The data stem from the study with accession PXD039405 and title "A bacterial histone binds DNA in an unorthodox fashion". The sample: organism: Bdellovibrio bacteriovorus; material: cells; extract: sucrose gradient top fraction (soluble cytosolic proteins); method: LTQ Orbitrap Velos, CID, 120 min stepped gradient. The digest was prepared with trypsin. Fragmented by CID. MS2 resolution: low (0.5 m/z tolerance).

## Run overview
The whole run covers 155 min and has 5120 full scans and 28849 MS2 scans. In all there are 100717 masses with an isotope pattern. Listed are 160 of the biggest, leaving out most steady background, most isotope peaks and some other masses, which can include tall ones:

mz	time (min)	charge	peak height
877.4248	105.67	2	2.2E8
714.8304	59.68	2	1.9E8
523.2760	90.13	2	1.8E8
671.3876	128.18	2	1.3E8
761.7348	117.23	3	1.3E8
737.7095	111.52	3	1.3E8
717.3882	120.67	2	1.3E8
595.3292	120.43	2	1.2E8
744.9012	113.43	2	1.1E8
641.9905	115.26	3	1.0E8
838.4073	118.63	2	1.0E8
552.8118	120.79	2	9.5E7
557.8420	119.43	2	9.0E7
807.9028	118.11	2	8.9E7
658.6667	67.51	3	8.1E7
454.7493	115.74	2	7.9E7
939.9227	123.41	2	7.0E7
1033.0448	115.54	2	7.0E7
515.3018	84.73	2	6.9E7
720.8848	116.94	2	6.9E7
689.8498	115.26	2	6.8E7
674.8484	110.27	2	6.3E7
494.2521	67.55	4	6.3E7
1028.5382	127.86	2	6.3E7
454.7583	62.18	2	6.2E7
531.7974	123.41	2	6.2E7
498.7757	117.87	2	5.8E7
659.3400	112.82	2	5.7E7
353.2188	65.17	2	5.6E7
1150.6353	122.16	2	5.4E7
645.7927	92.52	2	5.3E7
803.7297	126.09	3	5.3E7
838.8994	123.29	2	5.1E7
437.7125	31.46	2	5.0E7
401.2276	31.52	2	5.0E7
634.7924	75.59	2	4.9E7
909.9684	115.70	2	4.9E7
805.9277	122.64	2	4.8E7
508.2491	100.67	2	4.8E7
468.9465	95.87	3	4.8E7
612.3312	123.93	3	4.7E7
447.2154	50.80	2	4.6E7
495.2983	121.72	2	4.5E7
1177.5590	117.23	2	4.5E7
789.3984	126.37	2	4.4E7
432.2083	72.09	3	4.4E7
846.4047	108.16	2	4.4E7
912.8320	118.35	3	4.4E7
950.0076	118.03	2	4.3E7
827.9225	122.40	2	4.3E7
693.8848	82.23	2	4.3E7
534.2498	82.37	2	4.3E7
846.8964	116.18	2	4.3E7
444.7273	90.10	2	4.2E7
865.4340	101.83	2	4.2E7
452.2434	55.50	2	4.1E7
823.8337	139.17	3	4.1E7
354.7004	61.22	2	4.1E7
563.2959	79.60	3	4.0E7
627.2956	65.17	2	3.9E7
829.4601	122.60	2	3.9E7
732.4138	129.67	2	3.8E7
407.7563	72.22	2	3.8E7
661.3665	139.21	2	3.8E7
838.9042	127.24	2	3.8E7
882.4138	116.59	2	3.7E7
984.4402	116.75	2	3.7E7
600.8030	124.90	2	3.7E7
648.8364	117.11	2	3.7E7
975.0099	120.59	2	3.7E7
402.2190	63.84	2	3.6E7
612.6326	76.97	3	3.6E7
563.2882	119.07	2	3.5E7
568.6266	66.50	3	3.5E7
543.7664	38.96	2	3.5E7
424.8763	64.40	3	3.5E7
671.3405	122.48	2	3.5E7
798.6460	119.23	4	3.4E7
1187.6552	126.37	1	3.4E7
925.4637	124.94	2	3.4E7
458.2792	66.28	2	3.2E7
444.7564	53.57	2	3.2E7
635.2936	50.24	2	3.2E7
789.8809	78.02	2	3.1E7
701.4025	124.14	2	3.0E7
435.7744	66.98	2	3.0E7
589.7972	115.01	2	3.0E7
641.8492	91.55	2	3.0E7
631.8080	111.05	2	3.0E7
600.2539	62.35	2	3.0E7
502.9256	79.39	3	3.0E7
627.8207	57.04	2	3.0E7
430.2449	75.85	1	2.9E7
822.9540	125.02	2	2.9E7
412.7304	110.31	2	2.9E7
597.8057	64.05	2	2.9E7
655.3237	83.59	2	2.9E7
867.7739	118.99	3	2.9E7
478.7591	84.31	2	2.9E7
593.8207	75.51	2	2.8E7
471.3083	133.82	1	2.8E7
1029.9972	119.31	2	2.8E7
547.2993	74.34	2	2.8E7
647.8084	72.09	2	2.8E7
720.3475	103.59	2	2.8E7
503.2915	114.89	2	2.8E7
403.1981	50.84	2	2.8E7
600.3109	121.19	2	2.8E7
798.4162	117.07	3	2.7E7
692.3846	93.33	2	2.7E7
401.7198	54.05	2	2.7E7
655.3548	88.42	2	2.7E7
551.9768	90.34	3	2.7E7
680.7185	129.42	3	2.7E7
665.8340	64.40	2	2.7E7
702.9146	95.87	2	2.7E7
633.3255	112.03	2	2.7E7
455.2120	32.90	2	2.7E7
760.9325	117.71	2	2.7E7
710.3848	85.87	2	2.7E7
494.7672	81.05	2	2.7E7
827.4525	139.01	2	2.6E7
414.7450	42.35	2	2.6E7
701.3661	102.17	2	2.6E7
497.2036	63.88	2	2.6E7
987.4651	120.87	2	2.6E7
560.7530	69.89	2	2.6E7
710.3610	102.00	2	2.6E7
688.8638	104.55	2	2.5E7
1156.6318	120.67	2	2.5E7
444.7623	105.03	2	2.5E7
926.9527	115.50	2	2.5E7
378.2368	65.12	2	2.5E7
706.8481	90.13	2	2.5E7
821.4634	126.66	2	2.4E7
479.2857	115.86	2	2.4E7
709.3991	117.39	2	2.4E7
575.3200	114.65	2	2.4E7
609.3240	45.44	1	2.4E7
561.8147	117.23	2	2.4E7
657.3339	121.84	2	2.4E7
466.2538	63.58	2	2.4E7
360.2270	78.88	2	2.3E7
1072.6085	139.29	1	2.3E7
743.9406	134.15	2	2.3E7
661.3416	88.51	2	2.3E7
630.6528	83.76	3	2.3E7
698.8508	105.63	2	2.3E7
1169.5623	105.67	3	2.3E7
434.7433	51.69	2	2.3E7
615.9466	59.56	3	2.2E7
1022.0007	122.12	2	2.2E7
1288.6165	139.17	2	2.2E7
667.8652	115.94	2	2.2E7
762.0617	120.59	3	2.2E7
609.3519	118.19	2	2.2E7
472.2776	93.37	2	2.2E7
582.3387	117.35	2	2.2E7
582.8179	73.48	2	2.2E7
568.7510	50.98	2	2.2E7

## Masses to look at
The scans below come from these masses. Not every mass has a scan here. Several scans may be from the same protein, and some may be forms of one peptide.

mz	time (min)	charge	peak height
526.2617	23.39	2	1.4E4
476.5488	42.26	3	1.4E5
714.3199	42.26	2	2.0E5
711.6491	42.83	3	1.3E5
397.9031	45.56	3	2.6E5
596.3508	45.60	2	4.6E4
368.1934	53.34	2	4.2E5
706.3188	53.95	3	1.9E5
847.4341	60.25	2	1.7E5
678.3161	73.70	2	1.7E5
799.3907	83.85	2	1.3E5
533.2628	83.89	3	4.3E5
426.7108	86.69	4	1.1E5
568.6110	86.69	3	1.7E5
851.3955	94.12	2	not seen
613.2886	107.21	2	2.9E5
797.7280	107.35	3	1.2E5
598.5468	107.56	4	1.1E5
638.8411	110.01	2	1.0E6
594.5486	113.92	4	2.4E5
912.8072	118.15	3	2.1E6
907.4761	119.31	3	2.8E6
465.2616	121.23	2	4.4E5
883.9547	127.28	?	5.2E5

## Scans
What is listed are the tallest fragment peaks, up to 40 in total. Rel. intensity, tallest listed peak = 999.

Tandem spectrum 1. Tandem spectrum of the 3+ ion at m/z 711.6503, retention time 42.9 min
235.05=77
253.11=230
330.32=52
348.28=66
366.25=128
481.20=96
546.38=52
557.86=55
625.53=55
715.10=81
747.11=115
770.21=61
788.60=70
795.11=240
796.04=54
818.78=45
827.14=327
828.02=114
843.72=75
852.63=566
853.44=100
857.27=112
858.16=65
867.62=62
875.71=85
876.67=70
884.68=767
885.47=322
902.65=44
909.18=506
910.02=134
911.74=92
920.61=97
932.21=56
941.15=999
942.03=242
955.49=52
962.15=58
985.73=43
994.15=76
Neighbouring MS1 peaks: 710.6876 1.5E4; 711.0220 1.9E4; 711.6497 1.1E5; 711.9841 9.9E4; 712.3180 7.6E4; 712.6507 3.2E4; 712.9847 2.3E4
Fragment annotation: 546.38 -> y9^2 | 625.53 -> y11^2 | 747.11 -> y14^2 | 827.14 -> y15^2 | 884.68 -> y16^2 | 941.15 -> y17^2 | 253.11 -> b2 | 366.25 -> b3 | 481.20 -> b4 | 955.49 -> b9 | 920.61 -> b17^2 | 994.15 -> b18^2 | 235.05 -> b2-H2O
Hits:
1. DHLDC[+57.0215]GSVASPNRETEAM[+15.9949]K: 99%

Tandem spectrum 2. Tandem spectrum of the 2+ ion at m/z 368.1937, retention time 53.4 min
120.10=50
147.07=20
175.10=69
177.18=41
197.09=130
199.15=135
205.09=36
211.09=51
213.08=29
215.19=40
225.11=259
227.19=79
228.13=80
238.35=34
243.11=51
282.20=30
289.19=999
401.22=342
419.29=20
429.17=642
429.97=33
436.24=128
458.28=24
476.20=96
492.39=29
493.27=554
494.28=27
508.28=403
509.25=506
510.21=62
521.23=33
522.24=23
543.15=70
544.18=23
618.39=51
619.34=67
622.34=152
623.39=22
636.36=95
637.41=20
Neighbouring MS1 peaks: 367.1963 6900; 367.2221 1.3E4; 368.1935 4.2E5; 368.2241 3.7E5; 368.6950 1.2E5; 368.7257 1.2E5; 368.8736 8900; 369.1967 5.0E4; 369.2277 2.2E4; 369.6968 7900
Fragment annotation: no ion series assigned
Hits: not identified

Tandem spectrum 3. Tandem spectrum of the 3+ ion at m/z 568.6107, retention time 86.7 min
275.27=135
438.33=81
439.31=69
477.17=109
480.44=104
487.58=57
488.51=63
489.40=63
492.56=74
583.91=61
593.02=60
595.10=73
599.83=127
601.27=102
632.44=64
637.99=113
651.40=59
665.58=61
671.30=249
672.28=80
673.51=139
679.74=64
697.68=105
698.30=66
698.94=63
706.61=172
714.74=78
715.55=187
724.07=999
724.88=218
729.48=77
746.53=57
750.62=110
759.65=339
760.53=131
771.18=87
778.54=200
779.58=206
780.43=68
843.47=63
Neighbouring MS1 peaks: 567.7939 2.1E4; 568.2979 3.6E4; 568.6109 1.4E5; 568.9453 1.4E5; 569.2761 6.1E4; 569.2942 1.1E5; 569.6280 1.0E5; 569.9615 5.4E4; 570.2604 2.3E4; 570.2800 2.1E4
Fragment annotation: 275.27 -> y2 | 632.44 -> y5 | 746.53 -> y6 | 673.51 -> y10^2 | 724.07 -> y11^2 | 759.65 -> y12^2 | 601.27 -> b9^2 | 715.55 -> b11^2 | 779.58 -> b12^2 | 438.33 -> y7-H2O^2
Hits:
1. WATWEHFNELDKK: 99%

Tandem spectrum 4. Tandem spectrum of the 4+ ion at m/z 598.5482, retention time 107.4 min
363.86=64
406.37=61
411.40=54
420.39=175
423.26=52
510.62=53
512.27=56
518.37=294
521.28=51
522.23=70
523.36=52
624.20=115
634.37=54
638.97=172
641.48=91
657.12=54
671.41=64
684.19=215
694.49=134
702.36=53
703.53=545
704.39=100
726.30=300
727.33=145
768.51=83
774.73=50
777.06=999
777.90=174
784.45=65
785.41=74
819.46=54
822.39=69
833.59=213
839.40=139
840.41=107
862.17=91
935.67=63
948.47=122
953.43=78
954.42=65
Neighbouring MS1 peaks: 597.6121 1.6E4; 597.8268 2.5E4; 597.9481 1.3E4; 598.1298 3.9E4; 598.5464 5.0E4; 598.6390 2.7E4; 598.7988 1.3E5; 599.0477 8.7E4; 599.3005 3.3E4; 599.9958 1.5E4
Fragment annotation: 423.26 -> y3 | 522.23 -> y4 | 638.97 -> y11^2 | 703.53 -> y12^2 | 777.06 -> y13^2 | 833.59 -> y14^2 | 948.47 -> y16^2 | 726.30 -> b6 | 363.86 -> b6^2 | 839.40 -> b7 | 862.17 -> b15^2 | 935.67 -> b16^2 | 624.20 -> b16^3 | 420.39 -> b7^2 or y11-H2O^3 | 518.37 -> y13^3 or b13^3 | 727.33 -> b6+i
Hits:
1. LRPETEIFEEAHVGNFVEM[+15.9949]K: 99%

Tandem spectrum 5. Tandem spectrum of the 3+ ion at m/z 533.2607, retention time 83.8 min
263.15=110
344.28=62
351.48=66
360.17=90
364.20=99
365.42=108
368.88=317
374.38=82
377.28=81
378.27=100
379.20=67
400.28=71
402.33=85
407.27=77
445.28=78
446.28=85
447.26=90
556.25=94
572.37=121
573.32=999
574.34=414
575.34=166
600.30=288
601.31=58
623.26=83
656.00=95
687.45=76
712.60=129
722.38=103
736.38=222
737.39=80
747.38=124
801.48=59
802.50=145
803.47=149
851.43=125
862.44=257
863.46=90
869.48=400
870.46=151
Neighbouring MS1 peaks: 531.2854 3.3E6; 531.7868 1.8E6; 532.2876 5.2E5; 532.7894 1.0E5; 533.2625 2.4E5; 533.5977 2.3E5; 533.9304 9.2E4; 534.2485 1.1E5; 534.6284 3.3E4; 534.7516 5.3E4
Fragment annotation: 402.33 -> y3 | 573.32 -> y5 | 736.38 -> y6 | 368.88 -> y6^2 | 851.43 -> y7 | 400.28 -> b4 | 600.30 -> b6 | 747.38 -> b7 | 374.38 -> b7^2 | 862.44 -> b8 | 656.00 -> b12^2 | 712.60 -> b13^2 | 556.25 -> y5-NH3 | 365.42 -> b7-H2O^2 | 572.37 -> a6 | 574.34 -> y5+i | 601.31 -> b6+i | 737.39 -> y6+i | 863.46 -> b8+i
Hits:
1. DRGAVTFDYGNNLR: 99%

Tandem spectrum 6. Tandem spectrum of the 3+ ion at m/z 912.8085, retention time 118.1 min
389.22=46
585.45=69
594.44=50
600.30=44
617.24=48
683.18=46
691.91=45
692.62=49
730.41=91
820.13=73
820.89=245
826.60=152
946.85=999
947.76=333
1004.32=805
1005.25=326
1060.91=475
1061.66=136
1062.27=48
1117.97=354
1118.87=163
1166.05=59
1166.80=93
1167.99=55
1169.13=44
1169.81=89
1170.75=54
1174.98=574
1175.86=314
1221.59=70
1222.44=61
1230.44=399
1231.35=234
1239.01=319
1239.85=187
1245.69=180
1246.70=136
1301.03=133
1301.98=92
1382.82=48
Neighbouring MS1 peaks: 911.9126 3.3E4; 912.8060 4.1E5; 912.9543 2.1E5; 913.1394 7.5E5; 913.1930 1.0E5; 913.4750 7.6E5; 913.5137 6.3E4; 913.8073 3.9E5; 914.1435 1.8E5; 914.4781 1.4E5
Fragment annotation: 594.44 -> y6 | 1245.69 -> y12 | 1382.82 -> y13 | 691.91 -> y13^2 | 946.85 -> y18^2 | 1004.32 -> y19^2 | 1060.91 -> y20^2 | 1117.97 -> y21^2 | 1174.98 -> y22^2 | 1239.01 -> y23^2 | 389.22 -> b3 | 617.24 -> b5 | 730.41 -> b6 | 600.30 -> b5-NH3 | 1246.70 -> y12+i
Hits:
1. M[+15.9949]IQNNLDPVIAEHPENLVVYGGIGK: 90%

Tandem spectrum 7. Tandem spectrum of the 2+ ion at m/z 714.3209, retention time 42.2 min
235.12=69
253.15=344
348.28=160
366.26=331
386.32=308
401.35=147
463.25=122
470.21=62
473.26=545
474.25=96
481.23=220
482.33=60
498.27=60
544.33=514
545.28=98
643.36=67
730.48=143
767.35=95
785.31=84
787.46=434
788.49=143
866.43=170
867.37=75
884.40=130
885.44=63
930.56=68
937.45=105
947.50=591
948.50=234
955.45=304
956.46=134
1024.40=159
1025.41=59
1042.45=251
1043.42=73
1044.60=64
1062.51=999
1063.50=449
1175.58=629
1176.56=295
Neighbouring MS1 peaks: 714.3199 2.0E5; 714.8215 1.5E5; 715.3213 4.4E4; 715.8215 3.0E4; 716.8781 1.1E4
Compared with scan 1, the neutral mass is about 705.30 Da lighter. Shared peaks include that scan's b2, b3, b4 and b9.
Fragment annotation: 386.32 -> y3 | 473.26 -> y4 | 544.33 -> y5 | 643.36 -> y6 | 730.48 -> y7 | 787.46 -> y8 | 947.50 -> y9 | 1062.51 -> y10 | 1175.58 -> y11 | 253.15 -> b2 | 366.26 -> b3 | 481.23 -> b4 | 785.31 -> b7 | 884.40 -> b8 | 955.45 -> b9 | 1042.45 -> b10 | 930.56 -> y9-NH3 | 235.12 -> b2-H2O | 348.28 -> b3-H2O | 463.25 -> b4-H2O | 767.35 -> b7-H2O | 866.43 -> b8-H2O | 937.45 -> b9-H2O | 1024.40 -> b10-H2O | 474.25 -> y4+i | 482.33 -> b4+i | 545.28 -> y5+i | 788.49 -> y8+i | 867.37 -> b8-H2O+i | 885.44 -> b8+i | 948.50 -> y9+i | 956.46 -> b9+i | 1025.41 -> b10-H2O+i | 1043.42 -> b10+i | 1063.50 -> y10+i | 1176.56 -> y11+i
Hits:
1. DHLDC[+57.0215]GSVASPNR: 99%

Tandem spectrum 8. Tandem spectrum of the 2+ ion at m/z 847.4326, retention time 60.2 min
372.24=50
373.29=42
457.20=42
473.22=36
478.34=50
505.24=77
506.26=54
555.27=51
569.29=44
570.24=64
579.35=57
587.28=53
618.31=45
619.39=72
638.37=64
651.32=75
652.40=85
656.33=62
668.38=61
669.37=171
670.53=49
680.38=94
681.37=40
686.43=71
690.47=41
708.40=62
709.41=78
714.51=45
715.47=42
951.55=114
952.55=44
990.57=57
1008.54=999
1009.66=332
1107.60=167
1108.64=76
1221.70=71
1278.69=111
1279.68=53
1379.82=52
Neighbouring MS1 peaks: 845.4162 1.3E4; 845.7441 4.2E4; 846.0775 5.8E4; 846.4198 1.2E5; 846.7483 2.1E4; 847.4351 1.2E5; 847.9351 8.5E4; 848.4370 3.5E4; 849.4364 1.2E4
Fragment annotation: 478.34 -> y4 | 579.35 -> y5 | 680.38 -> y6 | 951.55 -> y9 | 1008.54 -> y10 | 1107.60 -> y11 | 1221.70 -> y12 | 1278.69 -> y13 | 1379.82 -> y14 | 690.47 -> y14^2 | 473.22 -> b5 | 587.28 -> b6 | 686.43 -> b7 | 990.57 -> y10-H2O | 569.29 -> b6-H2O | 570.24 -> b6-NH3 | 668.38 -> b7-H2O | 669.37 -> b7-NH3 | 670.53 -> b7-NH3+i | 681.37 -> y6+i | 952.55 -> y9+i | 1009.66 -> y10+i | 1108.64 -> y11+i | 1279.68 -> y13+i
Hits:
1. ISNTGNVGIGTTTTTEK: 99%

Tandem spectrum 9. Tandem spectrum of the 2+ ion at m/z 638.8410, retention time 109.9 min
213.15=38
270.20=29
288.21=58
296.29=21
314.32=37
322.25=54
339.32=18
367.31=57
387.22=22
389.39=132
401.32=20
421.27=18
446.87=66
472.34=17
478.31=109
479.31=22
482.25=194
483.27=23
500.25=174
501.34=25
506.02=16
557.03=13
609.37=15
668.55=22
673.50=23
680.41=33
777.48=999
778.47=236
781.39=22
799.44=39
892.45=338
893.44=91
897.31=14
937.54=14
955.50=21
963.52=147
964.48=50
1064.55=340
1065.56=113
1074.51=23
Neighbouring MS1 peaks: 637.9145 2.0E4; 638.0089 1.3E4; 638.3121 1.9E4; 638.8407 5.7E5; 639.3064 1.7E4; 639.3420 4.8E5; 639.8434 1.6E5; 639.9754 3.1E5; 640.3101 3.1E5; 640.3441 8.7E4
Fragment annotation: 322.25 -> y2 | 421.27 -> y3 | 478.31 -> y4 | 609.37 -> y5 | 680.41 -> y6 | 777.48 -> y7 | 389.39 -> y7^2 | 892.45 -> y8 | 446.87 -> y8^2 | 963.52 -> y9 | 1064.55 -> y10 | 213.15 -> b2 | 314.32 -> b3 | 500.25 -> b5 | 668.55 -> b7 | 799.44 -> b8 | 955.50 -> b10 | 296.29 -> b3-H2O | 367.31 -> b4-H2O | 482.25 -> b5-H2O | 781.39 -> b8-H2O | 937.54 -> b10-H2O | 472.34 -> a5 | 1074.51 -> a11 | 479.31 -> y4+i | 501.34 -> b5+i | 778.47 -> y7+i | 893.44 -> y8+i | 964.48 -> y9+i | 1065.56 -> y10+i
Hits:
1. VLTADPAMGVFR: 99%

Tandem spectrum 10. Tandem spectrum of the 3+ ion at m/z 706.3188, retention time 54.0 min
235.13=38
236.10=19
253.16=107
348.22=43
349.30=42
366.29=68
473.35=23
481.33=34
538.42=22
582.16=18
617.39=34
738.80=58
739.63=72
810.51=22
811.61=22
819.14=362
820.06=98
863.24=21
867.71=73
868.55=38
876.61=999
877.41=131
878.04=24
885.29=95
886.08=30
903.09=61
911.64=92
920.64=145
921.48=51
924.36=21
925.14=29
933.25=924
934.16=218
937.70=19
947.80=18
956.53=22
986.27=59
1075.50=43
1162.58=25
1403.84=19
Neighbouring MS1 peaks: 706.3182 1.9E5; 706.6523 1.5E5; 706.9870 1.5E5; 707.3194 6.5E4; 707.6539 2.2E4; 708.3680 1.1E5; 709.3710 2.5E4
Compared with scan 1, this peptide measures about 15.99 Da lighter. Shared peaks include that scan's b2, b3, b4 and b17^2. Moved by the same mass, divided by the ion's charge: scan 1's b18^2 to 986.27, y9^2 to 538.42, y11^2 to 617.39, y14^2 to 738.80, y15^2 to 819.14.
Fragment annotation: 1075.50 -> y9 | 538.42 -> y9^2 | 1162.58 -> y10 | 617.39 -> y11^2 | 738.80 -> y14^2 | 819.14 -> y15^2 | 876.61 -> y16^2 | 933.25 -> y17^2 | 253.16 -> b2 | 366.29 -> b3 | 481.33 -> b4 | 885.29 -> b16^2 | 920.64 -> b17^2 | 986.27 -> b18^2 | 235.13 -> b2-H2O | 348.22 -> b3-H2O | 911.64 -> b17-H2O^2
Hits:
1. DHLDC[+57.0215]GSVASPNRETEAMK: 99%

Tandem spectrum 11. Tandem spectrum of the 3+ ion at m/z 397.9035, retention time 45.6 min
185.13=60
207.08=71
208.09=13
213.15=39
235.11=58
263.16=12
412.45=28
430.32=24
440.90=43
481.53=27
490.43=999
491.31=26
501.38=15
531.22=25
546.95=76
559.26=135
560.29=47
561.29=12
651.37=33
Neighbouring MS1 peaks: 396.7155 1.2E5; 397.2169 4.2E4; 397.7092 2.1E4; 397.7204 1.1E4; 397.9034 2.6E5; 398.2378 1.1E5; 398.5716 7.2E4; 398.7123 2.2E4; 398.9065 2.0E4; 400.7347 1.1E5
Fragment annotation: 501.38 -> y4 | 412.45 -> y7^2 | 440.90 -> y8^2 | 490.43 -> y9^2 | 546.95 -> y10^2 | 213.15 -> b2
Hits:
1. VIVGHGQNLVR: 99%

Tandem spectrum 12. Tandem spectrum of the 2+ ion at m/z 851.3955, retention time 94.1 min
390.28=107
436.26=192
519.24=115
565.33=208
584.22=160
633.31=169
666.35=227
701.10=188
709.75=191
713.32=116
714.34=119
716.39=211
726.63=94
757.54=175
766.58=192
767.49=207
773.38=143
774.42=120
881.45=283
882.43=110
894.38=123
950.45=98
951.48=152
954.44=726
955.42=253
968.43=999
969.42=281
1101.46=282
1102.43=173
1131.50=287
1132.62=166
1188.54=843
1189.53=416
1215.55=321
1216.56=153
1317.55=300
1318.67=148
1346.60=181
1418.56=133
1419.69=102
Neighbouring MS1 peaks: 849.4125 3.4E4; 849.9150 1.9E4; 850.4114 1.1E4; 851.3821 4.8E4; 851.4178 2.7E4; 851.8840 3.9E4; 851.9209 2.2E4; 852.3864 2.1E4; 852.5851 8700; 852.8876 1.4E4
Fragment annotation: 390.28 -> y4 | 519.24 -> y5 | 633.31 -> y6 | 954.44 -> y9 | 1101.46 -> y10 | 1215.55 -> y11 | 1346.60 -> y12 | 766.58 -> y14^2 | 968.43 -> b9 | 716.39 -> y7-H2O | 773.38 -> y8-H2O | 584.22 -> b6-NH3 | 894.38 -> b8-NH3 | 950.45 -> b9-H2O | 951.48 -> b9-NH3 | 955.42 -> y9+i | 969.42 -> b9+i | 1102.43 -> y10+i | 1216.56 -> y11+i
Hits:
1. GLGQMNFYGTNESGAR: 90%

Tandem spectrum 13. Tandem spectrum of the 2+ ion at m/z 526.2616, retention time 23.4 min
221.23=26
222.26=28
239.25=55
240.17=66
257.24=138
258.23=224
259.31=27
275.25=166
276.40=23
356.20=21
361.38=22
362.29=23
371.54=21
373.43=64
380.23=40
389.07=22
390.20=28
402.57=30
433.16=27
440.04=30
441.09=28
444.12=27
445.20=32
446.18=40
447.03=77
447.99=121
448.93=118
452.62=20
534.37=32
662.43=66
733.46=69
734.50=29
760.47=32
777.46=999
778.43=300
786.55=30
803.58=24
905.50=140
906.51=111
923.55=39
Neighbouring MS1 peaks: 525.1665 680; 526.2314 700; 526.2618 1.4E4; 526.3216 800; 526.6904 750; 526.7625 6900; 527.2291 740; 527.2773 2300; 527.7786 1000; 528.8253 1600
Fragment annotation: 275.25 -> y2 | 390.20 -> y3 | 803.58 -> y6 | 534.37 -> b4 | 662.43 -> b5 | 777.46 -> b6 | 905.50 -> b7 | 257.24 -> y2-H2O | 258.23 -> y2-NH3 | 786.55 -> y6-NH3 | 760.47 -> b6-NH3 | 221.23 -> a2 | 778.43 -> b6+i
Hits:
1. TFREQDQK: 85%

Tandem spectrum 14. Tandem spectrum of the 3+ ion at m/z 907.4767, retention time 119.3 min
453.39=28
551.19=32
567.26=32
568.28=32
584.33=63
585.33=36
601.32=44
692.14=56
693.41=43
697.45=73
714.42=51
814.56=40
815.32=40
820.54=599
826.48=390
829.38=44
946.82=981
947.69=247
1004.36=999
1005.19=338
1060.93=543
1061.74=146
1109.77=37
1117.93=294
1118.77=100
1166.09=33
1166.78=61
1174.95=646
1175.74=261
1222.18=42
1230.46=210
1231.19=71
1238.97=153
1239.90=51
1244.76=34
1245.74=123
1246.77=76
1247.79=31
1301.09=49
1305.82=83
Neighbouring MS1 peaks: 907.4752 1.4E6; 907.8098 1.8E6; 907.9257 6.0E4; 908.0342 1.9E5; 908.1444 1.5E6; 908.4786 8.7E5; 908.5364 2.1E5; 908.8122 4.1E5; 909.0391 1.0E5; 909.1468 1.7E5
Compared with scan 6, the neutral mass is about 16.00 Da lighter. The peaks in common include scan 6's y12, y13^2, y18^2, y19^2, y20^2, y21^2, y22^2 and y23^2. Shifted by that mass: scan 6's b5 to 601.32, b6 to 714.42.
Fragment annotation: 693.41 -> y7 | 453.39 -> y9^2 | 1245.74 -> y12 | 692.14 -> y13^2 | 946.82 -> y18^2 | 1004.36 -> y19^2 | 1060.93 -> y20^2 | 1117.93 -> y21^2 | 1174.95 -> y22^2 | 1238.97 -> y23^2 | 826.48 -> y23^3 | 601.32 -> b5 | 714.42 -> b6 | 829.38 -> b7 | 1230.46 -> y23-NH3^2 | 584.33 -> b5-NH3 | 697.45 -> b6-NH3 | 1246.77 -> y12+i
Hits:
1. MIQNNLDPVIAEHPENLVVYGGIGK: 90%

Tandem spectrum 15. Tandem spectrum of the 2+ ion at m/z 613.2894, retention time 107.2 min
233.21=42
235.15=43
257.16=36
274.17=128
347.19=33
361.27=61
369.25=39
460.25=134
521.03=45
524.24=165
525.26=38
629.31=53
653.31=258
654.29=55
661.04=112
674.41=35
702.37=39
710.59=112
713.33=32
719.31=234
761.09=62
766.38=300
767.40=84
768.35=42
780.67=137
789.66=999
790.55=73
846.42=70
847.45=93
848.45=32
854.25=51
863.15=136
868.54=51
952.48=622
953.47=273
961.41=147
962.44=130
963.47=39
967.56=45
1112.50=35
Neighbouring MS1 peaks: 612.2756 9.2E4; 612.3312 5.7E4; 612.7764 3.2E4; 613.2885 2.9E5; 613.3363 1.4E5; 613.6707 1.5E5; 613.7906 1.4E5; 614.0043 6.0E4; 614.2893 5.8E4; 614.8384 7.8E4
Fragment annotation: 361.27 -> y3 | 524.24 -> y4 | 653.31 -> y5 | 766.38 -> y6 | 952.48 -> y7 | 1112.50 -> y8 | 274.17 -> b2 | 460.25 -> b3 | 702.37 -> b5 | 257.16 -> b2-NH3 | 847.45 -> b6-H2O | 674.41 -> a5 | 525.26 -> y4+i | 654.29 -> y5+i | 767.40 -> y6+i | 848.45 -> b6-H2O+i | 953.47 -> y7+i
Hits:
1. IC[+57.0215]WLEYGER: 99%

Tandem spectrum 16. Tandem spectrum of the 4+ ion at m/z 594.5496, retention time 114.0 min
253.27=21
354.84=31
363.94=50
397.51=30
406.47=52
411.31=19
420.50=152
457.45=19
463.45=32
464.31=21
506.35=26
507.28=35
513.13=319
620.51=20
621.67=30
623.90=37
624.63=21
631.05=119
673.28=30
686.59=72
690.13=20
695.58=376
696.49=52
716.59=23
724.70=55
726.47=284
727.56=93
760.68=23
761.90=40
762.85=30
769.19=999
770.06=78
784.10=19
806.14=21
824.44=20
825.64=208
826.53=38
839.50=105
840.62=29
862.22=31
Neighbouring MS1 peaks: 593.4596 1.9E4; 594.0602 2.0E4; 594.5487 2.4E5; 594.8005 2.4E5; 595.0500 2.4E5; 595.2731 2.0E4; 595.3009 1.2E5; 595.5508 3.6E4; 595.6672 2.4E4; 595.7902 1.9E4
Relative to scan 4, this peptide measures about 15.99 Da lighter. Shared peaks include scan 4's b6, b7 and b15^2. Shifted by that mass, divided by the ion's charge: scan 4's y4 to 506.35, y11^2 to 631.05, y12^2 to 695.58, y13^2 to 769.19, y14^2 to 825.64.
Fragment annotation: 506.35 -> y4 | 824.44 -> y7 | 631.05 -> y11^2 | 695.58 -> y12^2 | 769.19 -> y13^2 | 513.13 -> y13^3 | 825.64 -> y14^2 | 726.47 -> b6 | 839.50 -> b7 | 420.50 -> b7^2 | 862.22 -> b15^2 | 727.56 -> b6+i | 840.62 -> b7+i
Hits:
1. LRPETEIFEEAHVGNFVEMK: 90%

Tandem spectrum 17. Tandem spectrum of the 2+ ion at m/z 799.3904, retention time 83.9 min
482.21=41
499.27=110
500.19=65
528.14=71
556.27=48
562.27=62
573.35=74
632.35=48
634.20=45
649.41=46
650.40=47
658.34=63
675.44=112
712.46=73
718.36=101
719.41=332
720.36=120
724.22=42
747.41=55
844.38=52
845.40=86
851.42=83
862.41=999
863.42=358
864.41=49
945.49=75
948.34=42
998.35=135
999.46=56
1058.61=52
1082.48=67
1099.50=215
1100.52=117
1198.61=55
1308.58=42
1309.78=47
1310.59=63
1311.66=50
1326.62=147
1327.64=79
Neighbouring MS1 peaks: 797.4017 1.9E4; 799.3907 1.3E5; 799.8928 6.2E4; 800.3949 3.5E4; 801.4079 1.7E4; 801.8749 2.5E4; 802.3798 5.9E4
The same neutral mass as scan 5, in a different charge state and at about the same time. Recurring here: scan 5's b7, b8, y5 and y7.
Fragment annotation: 573.35 -> y5 | 851.42 -> y7 | 998.35 -> y8 | 1099.50 -> y9 | 1198.61 -> y10 | 1326.62 -> y12 | 499.27 -> b5 | 747.41 -> b7 | 862.41 -> b8 | 1310.59 -> b12 | 556.27 -> y5-NH3 | 718.36 -> y6-H2O | 1308.58 -> y12-H2O | 482.21 -> b5-NH3 | 844.38 -> b8-H2O | 845.40 -> b8-NH3 | 719.41 -> a7 or y6-NH3 | 863.42 -> b8+i | 999.46 -> y8+i | 1100.52 -> y9+i | 1311.66 -> b12+i | 1327.64 -> y12+i
Hits:
1. DRGAVTFDYGNNLR: 99%

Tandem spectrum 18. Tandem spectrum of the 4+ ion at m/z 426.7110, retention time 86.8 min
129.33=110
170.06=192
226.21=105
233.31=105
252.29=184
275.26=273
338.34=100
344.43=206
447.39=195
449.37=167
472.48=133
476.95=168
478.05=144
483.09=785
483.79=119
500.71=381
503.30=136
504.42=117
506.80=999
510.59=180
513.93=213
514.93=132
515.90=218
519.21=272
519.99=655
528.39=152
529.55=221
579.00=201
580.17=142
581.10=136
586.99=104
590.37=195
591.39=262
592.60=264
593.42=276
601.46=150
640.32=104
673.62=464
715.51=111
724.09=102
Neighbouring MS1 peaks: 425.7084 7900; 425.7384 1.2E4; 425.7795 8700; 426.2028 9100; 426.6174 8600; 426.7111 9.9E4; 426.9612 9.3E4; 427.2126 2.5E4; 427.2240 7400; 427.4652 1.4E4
The same neutral mass as scan 3, at another charge and at about the same time. Recurring here: scan 3's b9^2, y2, y10^2 and y11^2.
Fragment annotation: 275.26 -> y2 | 503.30 -> y4 | 252.29 -> y4^2 | 447.39 -> y7^2 | 515.90 -> y8^2 | 344.43 -> y8^3 | 673.62 -> y10^2 | 724.09 -> y11^2 | 483.09 -> y11^3 | 506.80 -> y12^3 | 601.46 -> b9^2 | 519.99 -> b12^3
Hits:
1. WATWEHFNELDKK: 99%

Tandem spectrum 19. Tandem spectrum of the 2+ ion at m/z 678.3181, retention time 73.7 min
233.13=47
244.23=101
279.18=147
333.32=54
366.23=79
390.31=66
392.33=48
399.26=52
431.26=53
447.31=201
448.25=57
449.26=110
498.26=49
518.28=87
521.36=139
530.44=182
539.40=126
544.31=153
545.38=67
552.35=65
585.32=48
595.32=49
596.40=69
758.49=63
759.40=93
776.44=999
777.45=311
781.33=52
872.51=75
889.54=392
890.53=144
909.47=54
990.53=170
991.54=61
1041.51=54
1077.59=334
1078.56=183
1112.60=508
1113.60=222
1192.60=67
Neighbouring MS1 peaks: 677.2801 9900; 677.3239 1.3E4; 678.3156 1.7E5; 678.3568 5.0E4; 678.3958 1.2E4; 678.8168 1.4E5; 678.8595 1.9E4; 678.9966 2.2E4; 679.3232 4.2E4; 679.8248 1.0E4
Fragment annotation: 333.32 -> y2 | 390.31 -> y3 | 447.31 -> y4 | 518.28 -> y5 | 776.44 -> y8 | 889.54 -> y9 | 990.53 -> y10 | 1077.59 -> y11 | 539.40 -> y11^2 | 279.18 -> b2 | 366.23 -> b3 | 781.33 -> b7 | 909.47 -> b9 | 758.49 -> y8-H2O | 759.40 -> y8-NH3 | 872.51 -> y9-NH3 | 530.44 -> y11-H2O^2 | 449.26 -> b4-H2O | 552.35 -> a5 | 448.25 -> y4+i | 777.45 -> y8+i | 890.53 -> y9+i | 991.54 -> y10+i | 1078.56 -> y11+i
Hits:
1. YDSTLNSGAGGWK: 99%

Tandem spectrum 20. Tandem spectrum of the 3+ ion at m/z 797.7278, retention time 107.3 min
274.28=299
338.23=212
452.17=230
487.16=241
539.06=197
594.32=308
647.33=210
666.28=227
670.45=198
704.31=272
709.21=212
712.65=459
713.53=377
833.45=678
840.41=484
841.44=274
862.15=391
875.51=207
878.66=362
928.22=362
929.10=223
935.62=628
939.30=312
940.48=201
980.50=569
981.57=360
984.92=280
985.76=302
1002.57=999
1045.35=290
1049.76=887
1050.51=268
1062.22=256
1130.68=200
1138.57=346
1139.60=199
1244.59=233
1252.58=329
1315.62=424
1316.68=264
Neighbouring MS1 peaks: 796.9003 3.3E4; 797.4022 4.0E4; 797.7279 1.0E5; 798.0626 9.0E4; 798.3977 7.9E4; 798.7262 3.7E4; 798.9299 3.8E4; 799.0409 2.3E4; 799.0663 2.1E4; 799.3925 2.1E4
The same neutral mass as scan 4, in a different charge state and at about the same time. Recurring here: scan 4's b15^2, b16^2 and y14^2.
Fragment annotation: 840.41 -> y7 | 939.30 -> y8 | 539.06 -> y9^2 | 833.45 -> y14^2 | 1244.59 -> b10 | 1315.62 -> b11 | 862.15 -> b15^2 | 935.62 -> b16^2 | 984.92 -> b17^2 | 1049.76 -> b18^2 | 709.21 -> b6-NH3 | 841.44 -> y7+i | 940.48 -> y8+i | 1316.68 -> b11+i
Hits:
1. LRPETEIFEEAHVGNFVEM[+15.9949]K: 99%

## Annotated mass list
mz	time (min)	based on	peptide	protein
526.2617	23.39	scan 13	TFREQDQK	hutU
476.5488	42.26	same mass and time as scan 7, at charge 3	DHLDC[+57.0215]GSVASPNR	hutU
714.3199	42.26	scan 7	DHLDC[+57.0215]GSVASPNR	hutU
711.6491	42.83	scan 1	DHLDC[+57.0215]GSVASPNRETEAM[+15.9949]K	hutU
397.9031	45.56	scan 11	VIVGHGQNLVR	glmU
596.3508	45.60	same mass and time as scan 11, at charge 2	VIVGHGQNLVR	glmU
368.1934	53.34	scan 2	unassigned	-
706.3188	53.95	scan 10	DHLDC[+57.0215]GSVASPNRETEAMK	hutU
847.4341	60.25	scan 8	ISNTGNVGIGTTTTTEK	Cell wall surface anchor family protein (Q6MKF5)
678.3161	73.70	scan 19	YDSTLNSGAGGWK	Cell wall surface anchor family protein (Q6MKF5)
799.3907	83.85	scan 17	DRGAVTFDYGNNLR	hutU
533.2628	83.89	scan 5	DRGAVTFDYGNNLR	hutU
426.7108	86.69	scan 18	WATWEHFNELDKK	hutU
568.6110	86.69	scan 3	WATWEHFNELDKK	hutU
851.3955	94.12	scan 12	GLGQMNFYGTNESGAR	Cell wall surface anchor family protein (Q6MKF5)
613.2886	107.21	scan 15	IC[+57.0215]WLEYGER	hutU
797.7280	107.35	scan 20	LRPETEIFEEAHVGNFVEM[+15.9949]K	glmU
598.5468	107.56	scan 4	LRPETEIFEEAHVGNFVEM[+15.9949]K	glmU
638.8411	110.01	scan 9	VLTADPAMGVFR	hutU
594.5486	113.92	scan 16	LRPETEIFEEAHVGNFVEMK	glmU
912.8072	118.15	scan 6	M[+15.9949]IQNNLDPVIAEHPENLVVYGGIGK	hutU
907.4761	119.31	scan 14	MIQNNLDPVIAEHPENLVVYGGIGK	hutU
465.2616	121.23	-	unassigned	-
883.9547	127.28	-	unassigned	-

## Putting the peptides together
- Scans 1, 3, 5, 6, 7, 9, 10, 13, 14, 15, 17 and 18: 8 peptides of Urocanate hydratase (hutU, Q6MJM2). These scans cover residues 30-54, 109-121, 283-290, 312-325, 407-415, 440-458 and 518-529 of its 552 residues.
- Scans 4, 11, 16 and 20: 2 peptides of Bifunctional protein GlmU (glmU, Q6MHV9). These scans cover residues 48-58 and 327-346 of its 458 residues.
- Scans 8, 12 and 19: 3 peptides of Cell wall surface anchor family protein (Bd2439, Q6MKF5). These scans cover residues 385-397, 764-779 and 936-952 of its 1107 residues.